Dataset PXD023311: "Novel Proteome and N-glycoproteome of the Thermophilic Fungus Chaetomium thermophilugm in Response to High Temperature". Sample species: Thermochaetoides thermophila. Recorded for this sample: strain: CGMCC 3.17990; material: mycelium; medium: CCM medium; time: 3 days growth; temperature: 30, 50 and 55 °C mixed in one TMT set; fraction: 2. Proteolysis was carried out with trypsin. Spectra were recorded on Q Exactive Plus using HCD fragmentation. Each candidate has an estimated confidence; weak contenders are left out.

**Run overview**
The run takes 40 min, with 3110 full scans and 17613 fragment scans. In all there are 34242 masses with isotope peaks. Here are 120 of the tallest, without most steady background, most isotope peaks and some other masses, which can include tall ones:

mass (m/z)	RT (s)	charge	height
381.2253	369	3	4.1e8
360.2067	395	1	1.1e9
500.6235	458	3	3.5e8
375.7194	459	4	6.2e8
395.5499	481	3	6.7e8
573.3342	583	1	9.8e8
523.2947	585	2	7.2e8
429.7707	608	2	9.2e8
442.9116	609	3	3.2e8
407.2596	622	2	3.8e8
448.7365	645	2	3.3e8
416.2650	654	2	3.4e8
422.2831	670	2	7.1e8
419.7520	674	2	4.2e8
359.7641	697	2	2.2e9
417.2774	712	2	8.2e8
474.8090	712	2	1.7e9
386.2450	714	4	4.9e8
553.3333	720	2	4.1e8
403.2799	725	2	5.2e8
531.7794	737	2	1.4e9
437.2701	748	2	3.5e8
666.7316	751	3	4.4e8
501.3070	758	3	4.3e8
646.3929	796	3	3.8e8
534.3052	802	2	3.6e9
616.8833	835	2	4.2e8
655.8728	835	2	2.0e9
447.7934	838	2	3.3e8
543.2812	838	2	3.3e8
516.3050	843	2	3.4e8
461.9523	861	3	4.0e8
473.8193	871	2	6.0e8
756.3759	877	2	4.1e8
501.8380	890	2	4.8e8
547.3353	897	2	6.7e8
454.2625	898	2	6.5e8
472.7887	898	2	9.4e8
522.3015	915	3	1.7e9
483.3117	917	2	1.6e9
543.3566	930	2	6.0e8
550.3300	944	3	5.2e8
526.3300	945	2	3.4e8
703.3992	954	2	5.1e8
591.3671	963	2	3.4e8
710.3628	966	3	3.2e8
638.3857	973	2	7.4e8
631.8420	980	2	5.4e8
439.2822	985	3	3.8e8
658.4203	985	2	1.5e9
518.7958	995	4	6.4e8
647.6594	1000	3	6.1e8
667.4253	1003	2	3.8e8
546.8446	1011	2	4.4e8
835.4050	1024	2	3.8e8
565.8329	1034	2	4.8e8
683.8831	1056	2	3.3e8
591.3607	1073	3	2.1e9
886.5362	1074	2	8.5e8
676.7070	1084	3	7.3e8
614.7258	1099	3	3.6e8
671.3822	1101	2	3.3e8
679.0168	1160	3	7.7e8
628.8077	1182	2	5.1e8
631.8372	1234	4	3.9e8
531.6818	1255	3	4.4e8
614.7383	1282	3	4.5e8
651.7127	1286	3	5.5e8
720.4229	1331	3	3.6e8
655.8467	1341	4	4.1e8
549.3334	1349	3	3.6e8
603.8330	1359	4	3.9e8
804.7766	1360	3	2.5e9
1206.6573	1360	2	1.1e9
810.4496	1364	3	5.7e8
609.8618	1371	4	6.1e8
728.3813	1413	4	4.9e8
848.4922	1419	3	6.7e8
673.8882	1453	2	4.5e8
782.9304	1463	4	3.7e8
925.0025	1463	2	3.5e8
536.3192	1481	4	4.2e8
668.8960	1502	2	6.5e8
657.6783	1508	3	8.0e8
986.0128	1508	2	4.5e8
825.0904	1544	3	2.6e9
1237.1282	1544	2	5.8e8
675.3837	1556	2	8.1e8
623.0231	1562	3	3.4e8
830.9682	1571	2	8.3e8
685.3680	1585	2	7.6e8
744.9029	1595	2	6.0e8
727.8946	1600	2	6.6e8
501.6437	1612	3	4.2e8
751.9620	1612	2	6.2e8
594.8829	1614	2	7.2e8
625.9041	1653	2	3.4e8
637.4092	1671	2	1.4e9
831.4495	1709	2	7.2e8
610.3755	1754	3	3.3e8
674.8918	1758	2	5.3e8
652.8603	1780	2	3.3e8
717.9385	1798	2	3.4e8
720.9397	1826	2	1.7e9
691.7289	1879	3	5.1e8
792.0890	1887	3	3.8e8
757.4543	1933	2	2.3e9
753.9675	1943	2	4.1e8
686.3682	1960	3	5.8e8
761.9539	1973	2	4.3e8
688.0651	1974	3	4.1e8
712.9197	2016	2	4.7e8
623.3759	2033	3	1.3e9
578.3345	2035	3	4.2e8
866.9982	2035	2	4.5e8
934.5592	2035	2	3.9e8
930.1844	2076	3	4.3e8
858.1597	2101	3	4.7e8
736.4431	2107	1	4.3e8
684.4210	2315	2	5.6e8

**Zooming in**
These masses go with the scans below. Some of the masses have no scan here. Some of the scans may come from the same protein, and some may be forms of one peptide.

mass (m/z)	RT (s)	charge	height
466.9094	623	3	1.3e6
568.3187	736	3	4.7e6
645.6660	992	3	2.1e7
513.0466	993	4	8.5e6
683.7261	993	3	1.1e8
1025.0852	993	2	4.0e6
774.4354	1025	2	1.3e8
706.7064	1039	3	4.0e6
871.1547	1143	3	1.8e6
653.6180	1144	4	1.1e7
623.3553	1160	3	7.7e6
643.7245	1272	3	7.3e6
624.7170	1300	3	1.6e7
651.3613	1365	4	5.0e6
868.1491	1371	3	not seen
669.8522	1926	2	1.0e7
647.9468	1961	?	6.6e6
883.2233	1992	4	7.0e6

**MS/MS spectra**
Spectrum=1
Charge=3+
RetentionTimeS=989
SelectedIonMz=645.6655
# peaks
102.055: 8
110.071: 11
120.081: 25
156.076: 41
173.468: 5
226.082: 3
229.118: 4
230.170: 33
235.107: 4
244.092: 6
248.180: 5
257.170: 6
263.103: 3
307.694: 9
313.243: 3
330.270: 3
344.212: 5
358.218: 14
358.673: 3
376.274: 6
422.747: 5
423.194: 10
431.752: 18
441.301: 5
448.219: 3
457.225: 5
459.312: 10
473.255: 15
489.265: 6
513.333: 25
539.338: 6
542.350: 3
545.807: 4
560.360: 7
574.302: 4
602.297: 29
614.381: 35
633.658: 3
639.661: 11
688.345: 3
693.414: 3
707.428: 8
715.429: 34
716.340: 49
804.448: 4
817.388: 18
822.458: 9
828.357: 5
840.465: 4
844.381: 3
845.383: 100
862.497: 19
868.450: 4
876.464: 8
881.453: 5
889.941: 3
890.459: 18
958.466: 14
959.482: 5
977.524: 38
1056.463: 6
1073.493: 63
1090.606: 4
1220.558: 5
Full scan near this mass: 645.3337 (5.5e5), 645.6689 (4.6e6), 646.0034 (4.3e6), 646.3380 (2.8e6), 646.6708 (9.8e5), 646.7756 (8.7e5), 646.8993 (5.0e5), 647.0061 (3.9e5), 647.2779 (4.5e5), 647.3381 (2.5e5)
Identified fragments: 156.076 is y1 | 513.333 is y2 | 257.170 is y2^2 | 614.381 is y3 | 307.694 is y3^2 | 715.429 is y4 | 358.218 is y4^2 | 862.497 is y5 | 431.752 is y5^2 | 977.524 is y6 | 489.265 is y6^2 | 1090.606 is y7 | 545.807 is y7^2 | 344.212 is b1 | 473.255 is b2 | 602.297 is b3 | 716.340 is b4 | 845.383 is b5 | 958.466 is b6 | 1073.493 is b7 | 1220.558 is b8 | 890.459 is b11^2 | 422.747 is y5-H2O^2 | 828.357 is b5-NH3 | 1056.463 is b7-NH3 | 881.453 is b11-H2O^2 | 574.302 is a3 | 688.345 is a4 | 817.388 is a5 | 639.661 is precursor-H2O^3 | 226.082 is internal-EN-H2O | 229.118 is internal-ID | 235.107 is internal-DF-CO | 244.092 is internal-EN | 263.103 is internal-DF | 441.301 is internal-TK[TMT6plex]-H2O | 459.312 is internal-TK[TMT6plex] | 542.350 is internal-TTK[TMT6plex]-H2O | 560.360 is internal-TTK[TMT6plex] | 707.428 is internal-FTTK[TMT6plex] | 102.055 is imm(E) | 110.071 is imm(H) | 120.081 is imm(F) | 230.170 is tag ion
Candidate peptides: {"[TMT6plex]-NEENEIDFTTK[TMT6plex]H": "confident, 99%"}
From: DUF7871 domain-containing protein (CTHT_0044590, G0S953, Chaetomium thermophilum)

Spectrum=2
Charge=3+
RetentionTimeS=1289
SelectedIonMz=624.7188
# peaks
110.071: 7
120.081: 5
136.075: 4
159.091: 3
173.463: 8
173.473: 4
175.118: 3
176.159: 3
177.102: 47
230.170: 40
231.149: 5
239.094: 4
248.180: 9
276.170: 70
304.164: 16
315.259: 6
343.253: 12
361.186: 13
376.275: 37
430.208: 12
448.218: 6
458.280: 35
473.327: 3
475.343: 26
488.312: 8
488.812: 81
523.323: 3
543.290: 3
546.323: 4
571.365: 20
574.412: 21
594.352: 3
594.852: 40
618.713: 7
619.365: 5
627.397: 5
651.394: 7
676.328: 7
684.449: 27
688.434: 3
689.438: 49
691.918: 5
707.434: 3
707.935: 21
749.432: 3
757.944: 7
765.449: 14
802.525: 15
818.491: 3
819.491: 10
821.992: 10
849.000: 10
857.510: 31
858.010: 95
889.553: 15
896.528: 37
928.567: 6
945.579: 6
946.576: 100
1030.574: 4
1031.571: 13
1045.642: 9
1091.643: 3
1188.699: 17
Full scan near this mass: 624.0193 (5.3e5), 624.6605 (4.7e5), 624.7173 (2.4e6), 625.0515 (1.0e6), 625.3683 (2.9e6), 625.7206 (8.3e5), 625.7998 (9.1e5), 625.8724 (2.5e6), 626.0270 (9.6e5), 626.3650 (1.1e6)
Identified fragments: 376.275 is y1 | 619.365 is y3 | 488.812 is y4^2 | 1091.643 is y5 | 546.323 is y5^2 | 1188.699 is y6 | 594.852 is y6^2 | 651.394 is y7^2 | 707.935 is y8^2 | 765.449 is y9^2 | 343.253 is b1 | 458.280 is b2 | 571.365 is b3 | 684.449 is b4 | 896.528 is b6 | 627.397 is b7^2 | 691.918 is b8^2 | 315.259 is a1 | 618.713 is precursor-H2O^3 | 230.170 is tag ion
Candidate peptides: {"[TMT6plex]-IDIIPDK[TMT6plex]ENK[TMT6plex]": "confident, 99%"}
From: Heat shock protein hsp90-like protein (CTHT_0068330, G0SH15, Chaetomium thermophilum)

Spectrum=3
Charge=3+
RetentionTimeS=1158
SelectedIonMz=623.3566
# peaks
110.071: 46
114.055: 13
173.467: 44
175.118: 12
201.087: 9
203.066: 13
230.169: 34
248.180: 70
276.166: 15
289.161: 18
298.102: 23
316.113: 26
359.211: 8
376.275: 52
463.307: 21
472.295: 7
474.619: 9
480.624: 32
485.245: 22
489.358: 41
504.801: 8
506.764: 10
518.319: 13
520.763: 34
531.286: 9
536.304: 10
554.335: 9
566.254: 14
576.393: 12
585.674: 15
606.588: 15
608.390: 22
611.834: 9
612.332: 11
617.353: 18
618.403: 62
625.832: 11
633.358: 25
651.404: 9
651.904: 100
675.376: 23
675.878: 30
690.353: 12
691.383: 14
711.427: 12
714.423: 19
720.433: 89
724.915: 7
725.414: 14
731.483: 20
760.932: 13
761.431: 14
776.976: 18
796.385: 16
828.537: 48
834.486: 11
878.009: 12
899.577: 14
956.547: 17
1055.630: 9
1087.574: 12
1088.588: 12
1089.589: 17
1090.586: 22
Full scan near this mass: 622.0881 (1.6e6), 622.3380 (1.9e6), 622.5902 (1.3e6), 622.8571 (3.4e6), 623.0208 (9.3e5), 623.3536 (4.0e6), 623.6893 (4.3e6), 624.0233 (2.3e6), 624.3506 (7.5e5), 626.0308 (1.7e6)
Identified fragments: -
Candidate peptides: no reliable match

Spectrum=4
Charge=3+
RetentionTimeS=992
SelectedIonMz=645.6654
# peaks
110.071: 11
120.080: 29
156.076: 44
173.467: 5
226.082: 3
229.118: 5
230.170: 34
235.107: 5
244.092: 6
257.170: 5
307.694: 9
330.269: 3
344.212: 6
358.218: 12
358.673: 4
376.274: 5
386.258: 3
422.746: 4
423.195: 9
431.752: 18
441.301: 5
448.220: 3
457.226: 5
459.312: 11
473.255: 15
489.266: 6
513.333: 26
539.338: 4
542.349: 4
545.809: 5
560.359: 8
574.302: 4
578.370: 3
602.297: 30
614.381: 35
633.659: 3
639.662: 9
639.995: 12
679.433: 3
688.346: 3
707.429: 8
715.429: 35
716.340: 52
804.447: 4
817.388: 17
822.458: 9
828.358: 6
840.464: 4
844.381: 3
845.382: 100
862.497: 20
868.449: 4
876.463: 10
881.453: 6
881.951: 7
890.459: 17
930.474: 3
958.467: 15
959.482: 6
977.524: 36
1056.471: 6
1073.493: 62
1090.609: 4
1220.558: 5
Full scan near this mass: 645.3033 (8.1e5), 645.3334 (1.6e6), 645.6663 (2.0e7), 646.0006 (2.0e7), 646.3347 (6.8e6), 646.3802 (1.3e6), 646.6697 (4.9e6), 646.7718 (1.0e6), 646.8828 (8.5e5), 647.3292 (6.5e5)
The same precursor as scan 1 and at about the same time. Recurring here: that scan's y4, y4^2, y5, y5^2, y6, y6^2, y7 and y7^2.
Identified fragments: 156.076 is y1 | 513.333 is y2 | 257.170 is y2^2 | 614.381 is y3 | 307.694 is y3^2 | 715.429 is y4 | 358.218 is y4^2 | 862.497 is y5 | 431.752 is y5^2 | 977.524 is y6 | 489.266 is y6^2 | 1090.609 is y7 | 545.809 is y7^2 | 344.212 is b1 | 473.255 is b2 | 602.297 is b3 | 716.340 is b4 | 845.382 is b5 | 958.467 is b6 | 1073.493 is b7 | 1220.558 is b8 | 890.459 is b11^2 | 422.746 is y5-H2O^2 | 828.358 is b5-NH3 | 1056.471 is b7-NH3 | 881.453 is b11-H2O^2 | 881.951 is b11-NH3^2 | 574.302 is a3 | 688.346 is a4 | 817.388 is a5 | 930.474 is a6 | 639.662 is precursor-H2O^3 | 639.995 is precursor-NH3^3 | 226.082 is internal-EN-H2O | 229.118 is internal-ID | 244.092 is internal-EN | 441.301 is internal-TK[TMT6plex]-H2O | 459.312 is internal-TK[TMT6plex] | 542.349 is internal-TTK[TMT6plex]-H2O | 560.359 is internal-TTK[TMT6plex] | 707.429 is internal-FTTK[TMT6plex] | 110.071 is imm(H) | 120.080 is imm(F) | 230.170 is tag ion
Candidate peptides: {"[TMT6plex]-NEENEIDFTTK[TMT6plex]H": "confident, 99%"}
From: DUF7871 domain-containing protein (CTHT_0044590, G0S953, Chaetomium thermophilum)

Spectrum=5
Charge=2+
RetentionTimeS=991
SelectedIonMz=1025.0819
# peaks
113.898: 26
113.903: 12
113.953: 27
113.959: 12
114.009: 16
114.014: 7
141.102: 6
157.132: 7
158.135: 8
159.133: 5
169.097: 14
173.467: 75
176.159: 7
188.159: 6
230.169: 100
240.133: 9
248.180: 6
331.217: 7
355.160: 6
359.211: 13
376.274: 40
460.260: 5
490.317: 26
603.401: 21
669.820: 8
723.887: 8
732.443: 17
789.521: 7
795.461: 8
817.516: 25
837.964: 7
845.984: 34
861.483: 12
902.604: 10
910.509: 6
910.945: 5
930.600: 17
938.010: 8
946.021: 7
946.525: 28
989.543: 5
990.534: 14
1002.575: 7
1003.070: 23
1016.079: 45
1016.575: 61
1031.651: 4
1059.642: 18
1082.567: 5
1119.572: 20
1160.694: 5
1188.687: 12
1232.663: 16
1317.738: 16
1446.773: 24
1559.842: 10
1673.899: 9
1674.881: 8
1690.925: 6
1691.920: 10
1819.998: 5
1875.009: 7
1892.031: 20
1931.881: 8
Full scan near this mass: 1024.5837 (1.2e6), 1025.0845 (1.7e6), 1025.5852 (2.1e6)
Identified fragments: 376.274 is y1 | 490.317 is y2 | 603.401 is y3 | 732.443 is y4 | 861.483 is y5 | 990.534 is y6 | 1119.572 is y7 | 1232.663 is y8 | 795.461 is y9^2 | 845.984 is y10^2 | 359.211 is b1 | 460.260 is b2 | 817.516 is b3 | 930.600 is b4 | 1059.642 is b5 | 1188.687 is b6 | 1317.738 is b7 | 1446.773 is b8 | 723.887 is b8^2 | 1559.842 is b9 | 1673.899 is b10 | 331.217 is a1 | 789.521 is a3 | 902.604 is a4 | 1031.651 is a5 | 1160.694 is a6 | 1016.079 is precursor-H2O^2 | 1016.575 is precursor-NH3^2 | 230.169 is tag ion
Candidate peptides: {"[TMT6plex]-ETK[TMT6plex]IEEEELNK[TMT6plex]": "confident, 99%"}
From: Heat shock protein hsp90-like protein (CTHT_0068330, G0SH15, Chaetomium thermophilum)

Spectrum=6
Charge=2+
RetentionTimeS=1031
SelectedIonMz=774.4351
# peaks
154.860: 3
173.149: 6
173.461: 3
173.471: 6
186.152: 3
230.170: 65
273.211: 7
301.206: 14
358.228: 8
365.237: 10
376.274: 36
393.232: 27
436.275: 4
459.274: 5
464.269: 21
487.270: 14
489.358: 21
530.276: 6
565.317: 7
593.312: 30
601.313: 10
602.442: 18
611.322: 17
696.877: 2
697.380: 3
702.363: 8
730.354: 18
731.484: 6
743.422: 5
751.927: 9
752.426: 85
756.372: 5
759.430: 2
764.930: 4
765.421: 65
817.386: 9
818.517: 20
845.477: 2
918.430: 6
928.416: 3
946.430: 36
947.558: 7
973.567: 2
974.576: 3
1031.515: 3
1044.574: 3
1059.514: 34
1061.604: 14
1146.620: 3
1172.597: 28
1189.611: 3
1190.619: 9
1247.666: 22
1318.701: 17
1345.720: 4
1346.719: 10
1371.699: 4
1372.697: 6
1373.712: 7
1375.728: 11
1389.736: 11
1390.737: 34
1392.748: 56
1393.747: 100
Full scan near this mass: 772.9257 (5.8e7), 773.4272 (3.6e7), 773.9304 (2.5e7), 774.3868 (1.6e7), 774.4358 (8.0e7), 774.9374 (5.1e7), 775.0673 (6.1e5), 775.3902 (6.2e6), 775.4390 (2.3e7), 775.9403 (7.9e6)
Identified fragments: 376.274 is y1 | 489.358 is y2 | 602.442 is y3 | 731.484 is y4 | 818.517 is y5 | 947.558 is y6 | 1061.604 is y7 | 1247.666 is y9 | 301.206 is b1 | 358.228 is b2 | 487.270 is b3 | 601.313 is b4 | 730.354 is b5 | 817.386 is b6 | 946.430 is b7 | 1059.514 is b8 | 1172.597 is b9 | 1044.574 is y7-NH3 | 928.416 is b7-H2O | 273.211 is a1 | 459.274 is a3 | 702.363 is a5 | 918.430 is a7 | 1031.515 is a8 | 230.170 is tag ion
Candidate peptides: {"[TMT6plex]-AGENESEILK[TMT6plex]": "confident, 99%"}
From: Thioredoxin-like protein (CTHT_0014430, G0S1Q4, Chaetomium thermophilum)

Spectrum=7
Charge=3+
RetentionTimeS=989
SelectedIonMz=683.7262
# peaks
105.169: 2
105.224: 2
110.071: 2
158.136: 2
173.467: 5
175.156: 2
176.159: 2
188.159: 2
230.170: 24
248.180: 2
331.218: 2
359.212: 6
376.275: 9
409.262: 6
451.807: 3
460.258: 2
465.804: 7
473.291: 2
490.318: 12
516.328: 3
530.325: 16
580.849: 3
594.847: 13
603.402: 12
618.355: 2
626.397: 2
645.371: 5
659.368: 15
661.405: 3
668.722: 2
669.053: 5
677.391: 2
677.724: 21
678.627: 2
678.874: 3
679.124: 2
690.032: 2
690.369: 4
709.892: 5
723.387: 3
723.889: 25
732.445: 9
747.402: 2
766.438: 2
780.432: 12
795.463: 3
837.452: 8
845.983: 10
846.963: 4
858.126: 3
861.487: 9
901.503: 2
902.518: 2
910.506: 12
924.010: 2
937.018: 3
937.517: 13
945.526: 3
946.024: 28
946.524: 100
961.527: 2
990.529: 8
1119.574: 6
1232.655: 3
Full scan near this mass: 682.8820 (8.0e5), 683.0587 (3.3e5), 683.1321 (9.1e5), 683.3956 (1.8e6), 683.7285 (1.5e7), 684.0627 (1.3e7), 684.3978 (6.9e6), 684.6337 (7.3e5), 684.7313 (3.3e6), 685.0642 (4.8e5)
Same neutral mass as scan 5, in a different charge state and at about the same time. Shared peaks include scan 5's y3, y4, y5, y6, y7, y8, y9^2 and y10^2.
Identified fragments: 376.275 is y1 | 490.318 is y2 | 603.402 is y3 | 732.445 is y4 | 861.487 is y5 | 990.529 is y6 | 1119.574 is y7 | 1232.655 is y8 | 795.463 is y9^2 | 845.983 is y10^2 | 359.212 is b1 | 460.258 is b2 | 409.262 is b3^2 | 465.804 is b4^2 | 530.325 is b5^2 | 594.847 is b6^2 | 659.368 is b7^2 | 723.889 is b8^2 | 780.432 is b9^2 | 837.452 is b10^2 | 473.291 is y2-NH3 | 331.218 is a1 | 677.724 is precursor-H2O^3 | 230.170 is tag ion
Candidate peptides: {"[TMT6plex]-ETK[TMT6plex]IEEEELNK[TMT6plex]": "confident, 99%"}
From: Heat shock protein hsp90-like protein (CTHT_0068330, G0SH15, Chaetomium thermophilum)

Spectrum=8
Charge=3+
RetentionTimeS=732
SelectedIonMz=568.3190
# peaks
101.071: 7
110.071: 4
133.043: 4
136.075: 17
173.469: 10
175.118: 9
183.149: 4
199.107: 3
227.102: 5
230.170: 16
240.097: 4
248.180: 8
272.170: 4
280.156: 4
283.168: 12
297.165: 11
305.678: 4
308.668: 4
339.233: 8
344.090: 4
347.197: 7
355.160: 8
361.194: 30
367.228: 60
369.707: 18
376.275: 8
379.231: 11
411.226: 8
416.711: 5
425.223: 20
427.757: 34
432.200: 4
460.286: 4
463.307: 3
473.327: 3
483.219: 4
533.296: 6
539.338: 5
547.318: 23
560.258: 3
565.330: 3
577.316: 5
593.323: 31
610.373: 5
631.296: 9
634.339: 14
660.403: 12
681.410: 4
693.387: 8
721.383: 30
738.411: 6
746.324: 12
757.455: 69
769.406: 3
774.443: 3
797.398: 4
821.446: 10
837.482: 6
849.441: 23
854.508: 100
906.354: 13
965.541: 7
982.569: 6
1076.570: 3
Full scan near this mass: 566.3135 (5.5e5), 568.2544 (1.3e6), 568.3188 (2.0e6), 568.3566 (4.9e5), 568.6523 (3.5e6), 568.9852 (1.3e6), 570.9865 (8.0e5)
Identified fragments: 175.118 is y1 | 460.286 is y4 | 547.318 is y5 | 660.403 is y6 | 757.455 is y7 | 379.231 is y7^2 | 854.508 is y8 | 427.757 is y8^2 | 982.569 is y9 | 367.228 is b1 | 593.323 is b3 | 297.165 is b3^2 | 721.383 is b4 | 361.194 is b4^2 | 849.441 is b5 | 425.223 is b5^2 | 837.482 is y8-NH3 | 965.541 is y9-NH3 | 416.711 is b5-NH3^2 | 339.233 is a1 | 565.330 is a3 | 693.387 is a4 | 821.446 is a5 | 199.107 is internal-PE-CO | 227.102 is internal-PE | 355.160 is internal-PEQ | 483.219 is internal-PEQQ | 101.071 is imm(Q) | 110.071 is imm(H) | 230.170 is tag ion
Candidate peptides: {"[TMT6plex]-HPEQQPPLSATIR": "confident, 99%"}
From: Putative sequence-specific DNA binding protein (CTHT_0052380, G0SDN2, Chaetomium thermophilum)

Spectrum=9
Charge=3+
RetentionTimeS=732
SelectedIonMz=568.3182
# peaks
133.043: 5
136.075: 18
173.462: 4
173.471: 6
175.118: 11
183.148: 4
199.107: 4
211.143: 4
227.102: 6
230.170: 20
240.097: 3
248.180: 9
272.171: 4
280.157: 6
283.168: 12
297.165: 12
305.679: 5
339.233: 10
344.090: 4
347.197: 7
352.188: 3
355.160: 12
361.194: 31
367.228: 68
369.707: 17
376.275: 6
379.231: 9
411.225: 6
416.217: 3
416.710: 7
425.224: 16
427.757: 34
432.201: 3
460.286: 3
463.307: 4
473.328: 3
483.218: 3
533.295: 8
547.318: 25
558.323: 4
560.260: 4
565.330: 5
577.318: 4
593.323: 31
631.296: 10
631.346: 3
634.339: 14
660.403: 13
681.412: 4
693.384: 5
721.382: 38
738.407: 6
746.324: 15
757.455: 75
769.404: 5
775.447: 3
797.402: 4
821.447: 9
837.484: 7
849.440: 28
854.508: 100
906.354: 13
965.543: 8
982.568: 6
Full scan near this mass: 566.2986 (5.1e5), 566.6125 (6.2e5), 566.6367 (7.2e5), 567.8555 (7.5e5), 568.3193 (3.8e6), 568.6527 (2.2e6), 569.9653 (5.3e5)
Same precursor as scan 8 and at about the same time. The peaks in common include scan 8's y4, y5, y6, y7, y7^2, y8, y8^2 and y9.
Identified fragments: 175.118 is y1 | 460.286 is y4 | 547.318 is y5 | 660.403 is y6 | 757.455 is y7 | 379.231 is y7^2 | 854.508 is y8 | 427.757 is y8^2 | 982.568 is y9 | 367.228 is b1 | 593.323 is b3 | 297.165 is b3^2 | 721.382 is b4 | 361.194 is b4^2 | 849.440 is b5 | 425.224 is b5^2 | 837.484 is y8-NH3 | 965.543 is y9-NH3 | 352.188 is b4-H2O^2 | 416.217 is b5-H2O^2 | 416.710 is b5-NH3^2 | 339.233 is a1 | 565.330 is a3 | 693.384 is a4 | 821.447 is a5 | 183.148 is internal-PL-CO | 199.107 is internal-PE-CO | 211.143 is internal-PL | 227.102 is internal-PE | 355.160 is internal-PEQ | 483.218 is internal-PEQQ | 230.170 is tag ion
Candidate peptides: {"[TMT6plex]-HPEQQPPLSATIR": "confident, 99%"}
From: Putative sequence-specific DNA binding protein (CTHT_0052380, G0SDN2, Chaetomium thermophilum)

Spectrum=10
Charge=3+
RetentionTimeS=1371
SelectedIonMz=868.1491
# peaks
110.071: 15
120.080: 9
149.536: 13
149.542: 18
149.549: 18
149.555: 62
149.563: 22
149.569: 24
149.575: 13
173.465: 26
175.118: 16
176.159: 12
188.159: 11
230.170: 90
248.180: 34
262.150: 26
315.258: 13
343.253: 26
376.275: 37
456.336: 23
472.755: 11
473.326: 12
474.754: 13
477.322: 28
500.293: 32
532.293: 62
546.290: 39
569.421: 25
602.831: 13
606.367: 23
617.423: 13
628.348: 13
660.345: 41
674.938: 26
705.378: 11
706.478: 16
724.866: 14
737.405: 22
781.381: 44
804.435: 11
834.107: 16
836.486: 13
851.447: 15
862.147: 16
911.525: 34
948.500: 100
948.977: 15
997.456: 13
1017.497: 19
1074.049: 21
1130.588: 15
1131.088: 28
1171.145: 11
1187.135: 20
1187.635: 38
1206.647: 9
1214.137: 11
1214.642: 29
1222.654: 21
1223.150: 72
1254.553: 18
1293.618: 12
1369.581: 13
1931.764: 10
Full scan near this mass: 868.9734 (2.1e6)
Identified fragments: -
Candidate peptides: no confident match

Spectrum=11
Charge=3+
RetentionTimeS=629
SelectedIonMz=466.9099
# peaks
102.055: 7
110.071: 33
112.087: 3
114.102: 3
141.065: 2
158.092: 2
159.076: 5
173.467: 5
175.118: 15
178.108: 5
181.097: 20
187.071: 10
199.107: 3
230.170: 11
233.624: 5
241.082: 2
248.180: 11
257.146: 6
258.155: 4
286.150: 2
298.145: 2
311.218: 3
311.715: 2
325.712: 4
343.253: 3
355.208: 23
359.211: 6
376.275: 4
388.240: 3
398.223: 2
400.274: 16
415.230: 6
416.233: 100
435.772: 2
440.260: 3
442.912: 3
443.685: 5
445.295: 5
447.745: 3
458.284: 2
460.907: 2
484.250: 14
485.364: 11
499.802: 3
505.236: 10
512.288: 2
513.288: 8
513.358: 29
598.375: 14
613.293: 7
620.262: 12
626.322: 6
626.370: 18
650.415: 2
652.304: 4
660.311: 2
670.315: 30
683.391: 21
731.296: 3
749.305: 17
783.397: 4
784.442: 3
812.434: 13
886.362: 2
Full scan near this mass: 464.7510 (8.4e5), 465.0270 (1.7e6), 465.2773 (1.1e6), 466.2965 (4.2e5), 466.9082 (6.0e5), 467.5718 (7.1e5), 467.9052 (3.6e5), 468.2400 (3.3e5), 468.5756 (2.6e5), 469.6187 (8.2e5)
Identified fragments: 175.118 is y1 | 505.236 is y4 | 620.262 is y5 | 749.305 is y6 | 886.362 is y7 | 443.685 is y7^2 | 343.253 is b1 | 400.274 is b2 | 513.358 is b3 | 650.415 is b4 | 325.712 is b4^2 | 447.745 is b6^2 | 158.092 is y1-NH3 | 731.296 is y6-H2O | 485.364 is a3 | 460.907 is precursor-H2O^3 | 102.055 is imm(E) | 110.071 is imm(H) | 112.087 is imm(R-NH3) | 230.170 is tag ion
Candidate peptides: {"[TMT6plex]-LGIHEDSQN[Deamidated]R": "probable, 85%", "[TMT6plex]-LGIHEDSQ[Deamidated]NR": "unlikely, 10%"}
From: Heat shock protein hsp90-like protein (CTHT_0068330, G0SH15, Chaetomium thermophilum)

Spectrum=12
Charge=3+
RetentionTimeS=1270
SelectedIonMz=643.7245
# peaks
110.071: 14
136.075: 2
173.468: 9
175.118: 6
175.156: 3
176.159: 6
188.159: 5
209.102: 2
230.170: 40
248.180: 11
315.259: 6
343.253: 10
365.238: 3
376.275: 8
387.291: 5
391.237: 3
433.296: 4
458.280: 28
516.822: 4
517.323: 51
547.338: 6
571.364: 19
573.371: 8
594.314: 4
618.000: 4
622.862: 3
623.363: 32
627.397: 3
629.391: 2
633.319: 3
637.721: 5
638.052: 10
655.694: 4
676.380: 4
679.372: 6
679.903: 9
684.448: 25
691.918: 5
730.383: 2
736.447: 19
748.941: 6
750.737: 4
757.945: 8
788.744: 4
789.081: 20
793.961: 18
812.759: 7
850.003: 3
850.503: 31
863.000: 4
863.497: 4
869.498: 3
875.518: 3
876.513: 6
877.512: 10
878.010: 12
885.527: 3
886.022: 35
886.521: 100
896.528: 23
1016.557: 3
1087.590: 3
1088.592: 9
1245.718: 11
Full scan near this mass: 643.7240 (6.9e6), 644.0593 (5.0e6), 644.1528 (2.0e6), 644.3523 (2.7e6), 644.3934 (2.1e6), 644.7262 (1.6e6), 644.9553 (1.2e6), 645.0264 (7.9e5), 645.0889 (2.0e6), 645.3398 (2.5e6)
Identified fragments: -
Candidate peptides: unknown

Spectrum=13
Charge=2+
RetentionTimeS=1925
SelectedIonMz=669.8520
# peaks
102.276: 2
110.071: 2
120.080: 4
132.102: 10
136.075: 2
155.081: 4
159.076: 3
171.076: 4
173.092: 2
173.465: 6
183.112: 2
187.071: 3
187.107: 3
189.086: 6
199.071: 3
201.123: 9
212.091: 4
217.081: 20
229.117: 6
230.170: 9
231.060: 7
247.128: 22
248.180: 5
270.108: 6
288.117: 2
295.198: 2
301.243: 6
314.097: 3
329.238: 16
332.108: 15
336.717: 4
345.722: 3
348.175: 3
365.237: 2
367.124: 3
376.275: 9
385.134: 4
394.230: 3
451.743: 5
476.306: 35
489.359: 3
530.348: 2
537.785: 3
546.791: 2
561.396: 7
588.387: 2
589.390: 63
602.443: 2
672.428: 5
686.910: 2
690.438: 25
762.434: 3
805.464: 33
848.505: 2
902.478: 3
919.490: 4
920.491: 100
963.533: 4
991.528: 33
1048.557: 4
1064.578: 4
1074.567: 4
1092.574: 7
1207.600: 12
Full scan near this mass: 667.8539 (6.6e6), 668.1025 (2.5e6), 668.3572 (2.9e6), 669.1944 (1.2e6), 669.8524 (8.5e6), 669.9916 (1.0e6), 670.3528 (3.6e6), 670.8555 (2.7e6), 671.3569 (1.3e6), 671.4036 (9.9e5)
Identified fragments: 132.102 is y1 | 247.128 is y2 | 348.175 is y3 | 329.238 is b1 | 476.306 is b2 | 589.390 is b3 | 690.438 is b4 | 805.464 is b5 | 920.491 is b6 | 991.528 is b7 | 1092.574 is b8 | 1207.600 is b9 | 229.117 is y2-H2O | 672.428 is b4-H2O | 902.478 is b6-H2O | 1074.567 is b8-H2O | 301.243 is a1 | 561.396 is a3 | 963.533 is a7 | 1064.578 is a8 | 155.081 is internal-AT-H2O | 159.076 is internal-DA-CO | 173.092 is internal-AT | 187.071 is internal-DA | 189.086 is internal-TD-CO | 199.071 is internal-TD-H2O | 217.081 is internal-TD | 231.060 is internal-DD | 270.108 is internal-DAT-H2O | 288.117 is internal-DAT | 314.097 is internal-TDD-H2O | 332.108 is internal-TDD | 120.080 is imm(F) | 230.170 is tag ion
Candidate peptides: {"[TMT6plex]-VFITDDATDL": "confident, 99%"}
From: Heat shock protein hsp90-like protein (CTHT_0068330, G0SH15, Chaetomium thermophilum)

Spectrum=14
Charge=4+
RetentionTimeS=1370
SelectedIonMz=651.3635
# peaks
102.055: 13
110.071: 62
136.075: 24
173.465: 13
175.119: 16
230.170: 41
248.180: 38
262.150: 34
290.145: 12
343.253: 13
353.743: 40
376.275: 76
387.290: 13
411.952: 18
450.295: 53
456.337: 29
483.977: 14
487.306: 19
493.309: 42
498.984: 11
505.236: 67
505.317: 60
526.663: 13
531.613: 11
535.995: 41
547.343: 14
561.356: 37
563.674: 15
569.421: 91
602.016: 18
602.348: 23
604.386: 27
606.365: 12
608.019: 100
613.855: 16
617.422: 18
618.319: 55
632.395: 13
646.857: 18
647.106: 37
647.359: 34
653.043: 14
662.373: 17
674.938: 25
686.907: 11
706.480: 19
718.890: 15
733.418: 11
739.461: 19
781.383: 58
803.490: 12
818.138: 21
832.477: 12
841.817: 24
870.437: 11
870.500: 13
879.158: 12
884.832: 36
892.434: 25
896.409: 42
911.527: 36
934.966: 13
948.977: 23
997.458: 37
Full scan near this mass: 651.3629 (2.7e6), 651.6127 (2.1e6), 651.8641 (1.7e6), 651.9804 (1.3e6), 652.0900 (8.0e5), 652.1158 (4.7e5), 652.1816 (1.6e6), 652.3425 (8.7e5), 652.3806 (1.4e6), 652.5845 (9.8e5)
Identified fragments: 175.119 is y1 | 262.150 is y2 | 505.236 is y4 | 618.319 is y5 | 781.383 is y6 | 896.409 is y7 | 997.458 is y8 | 892.434 is y12^2 | 948.977 is y13^2 | 343.253 is b1 | 456.337 is b2 | 569.421 is b3 | 706.480 is b4 | 353.743 is b4^2 | 674.938 is b7^2 | 450.295 is b7^3 | 739.461 is b8^2 | 493.309 is b8^3 | 803.490 is b9^2 | 535.995 is b9^3 | 911.527 is b11^2 | 608.019 is b11^3 | 662.373 is b12^3 | 646.857 is precursor-H2O^4 | 647.106 is precursor-NH3^4 | 102.055 is imm(E) | 110.071 is imm(H) | 136.075 is imm(Y) | 230.170 is tag ion | 647.359 is precursor-NH3^4 isotope
Candidate peptides: {"[TMT6plex]-IILHLK[TMT6plex]D[Carbamidomethyl]EQTDYLNESR": "likely, 70%"}
From: Heat shock protein hsp90-like protein (CTHT_0068330, G0SH15, Chaetomium thermophilum), if the peptide is right

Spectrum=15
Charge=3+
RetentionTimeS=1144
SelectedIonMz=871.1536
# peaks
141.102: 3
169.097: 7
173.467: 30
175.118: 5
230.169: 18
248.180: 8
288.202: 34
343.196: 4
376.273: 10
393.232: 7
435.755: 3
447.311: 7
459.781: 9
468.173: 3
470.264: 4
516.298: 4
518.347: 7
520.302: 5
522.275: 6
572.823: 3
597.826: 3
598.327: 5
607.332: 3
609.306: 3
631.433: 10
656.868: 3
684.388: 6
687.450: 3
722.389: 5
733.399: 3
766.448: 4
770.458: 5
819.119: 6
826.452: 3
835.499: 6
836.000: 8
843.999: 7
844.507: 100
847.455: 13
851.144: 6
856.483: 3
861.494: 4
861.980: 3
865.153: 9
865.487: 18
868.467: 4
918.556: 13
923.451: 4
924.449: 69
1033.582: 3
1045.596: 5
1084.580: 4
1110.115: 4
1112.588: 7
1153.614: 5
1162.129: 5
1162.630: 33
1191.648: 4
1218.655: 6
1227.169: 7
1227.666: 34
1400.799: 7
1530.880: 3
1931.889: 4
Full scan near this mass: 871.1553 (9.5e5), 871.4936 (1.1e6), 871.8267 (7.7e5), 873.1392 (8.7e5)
Identified fragments: 175.118 is y1 | 288.202 is y2 | 918.556 is y6 | 459.781 is y6^2 | 1033.582 is y7 | 844.507 is y11^2 | 1045.596 is y15^2 | 1110.115 is y16^2 | 393.232 is b1 | 522.275 is b2 | 609.306 is b3 | 722.389 is b4 | 924.449 is b6 | 733.399 is b9^2 | 847.455 is b11^2 | 1162.630 is b15^2 | 835.499 is y11-H2O^2 | 836.000 is y11-NH3^2 | 1153.614 is b15-H2O^2 | 865.153 is precursor-H2O^3 | 865.487 is precursor-NH3^3 | 770.458 is internal-PSK[TMT6plex]LD | 230.169 is tag ion
Candidate peptides: {"[TMT6plex]-YESLSDPSK[TMT6plex]LDTGK[TMT6plex]DLR": "confident, 99%"}
From: Heat shock protein hsp90-like protein (CTHT_0068330, G0SH15, Chaetomium thermophilum)

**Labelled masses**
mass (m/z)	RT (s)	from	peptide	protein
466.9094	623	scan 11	[TMT6plex]-LGIHEDSQN[Deamidated]R (site uncertain)	Heat shock protein hsp90-like protein (G0SH15)
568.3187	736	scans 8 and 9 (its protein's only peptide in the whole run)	[TMT6plex]-HPEQQPPLSATIR	Putative sequence-specific DNA binding protein (G0SDN2) (rests on one peptide)
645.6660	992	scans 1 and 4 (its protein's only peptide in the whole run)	[TMT6plex]-NEENEIDFTTK[TMT6plex]H	DUF7871 domain-containing protein (G0S953) (rests on one peptide)
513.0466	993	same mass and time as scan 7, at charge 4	[TMT6plex]-ETK[TMT6plex]IEEEELNK[TMT6plex]	Heat shock protein hsp90-like protein (G0SH15)
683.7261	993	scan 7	[TMT6plex]-ETK[TMT6plex]IEEEELNK[TMT6plex]	Heat shock protein hsp90-like protein (G0SH15)
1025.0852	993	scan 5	[TMT6plex]-ETK[TMT6plex]IEEEELNK[TMT6plex]	Heat shock protein hsp90-like protein (G0SH15)
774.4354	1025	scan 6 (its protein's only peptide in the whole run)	[TMT6plex]-AGENESEILK[TMT6plex]	Thioredoxin-like protein (G0S1Q4) (rests on one peptide)
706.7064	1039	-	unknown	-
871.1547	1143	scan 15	[TMT6plex]-YESLSDPSK[TMT6plex]LDTGK[TMT6plex]DLR	Heat shock protein hsp90-like protein (G0SH15)
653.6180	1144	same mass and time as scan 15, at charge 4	[TMT6plex]-YESLSDPSK[TMT6plex]LDTGK[TMT6plex]DLR	Heat shock protein hsp90-like protein (G0SH15)
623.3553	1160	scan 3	unknown	-
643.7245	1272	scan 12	unknown	-
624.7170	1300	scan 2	[TMT6plex]-IDIIPDK[TMT6plex]ENK[TMT6plex]	Heat shock protein hsp90-like protein (G0SH15)
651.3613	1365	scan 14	[TMT6plex]-IILHLK[TMT6plex]D[Carbamidomethyl]EQTDYLNESR (uncertain)	Heat shock protein hsp90-like protein (G0SH15), if the peptide is right
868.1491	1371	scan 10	unknown	-
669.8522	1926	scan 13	[TMT6plex]-VFITDDATDL	Heat shock protein hsp90-like protein (G0SH15)
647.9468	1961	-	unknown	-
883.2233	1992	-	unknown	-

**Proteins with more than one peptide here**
- Scans 2, 5, 7, 11, 13 and 15: 5 peptides of Heat shock protein hsp90-like protein (CTHT_0068330, G0SH15, Chaetomium thermophilum). These scans cover residues 48-74, 263-273, 349-358 and 428-437 of its 709 residues. Scan 14 may belong here too.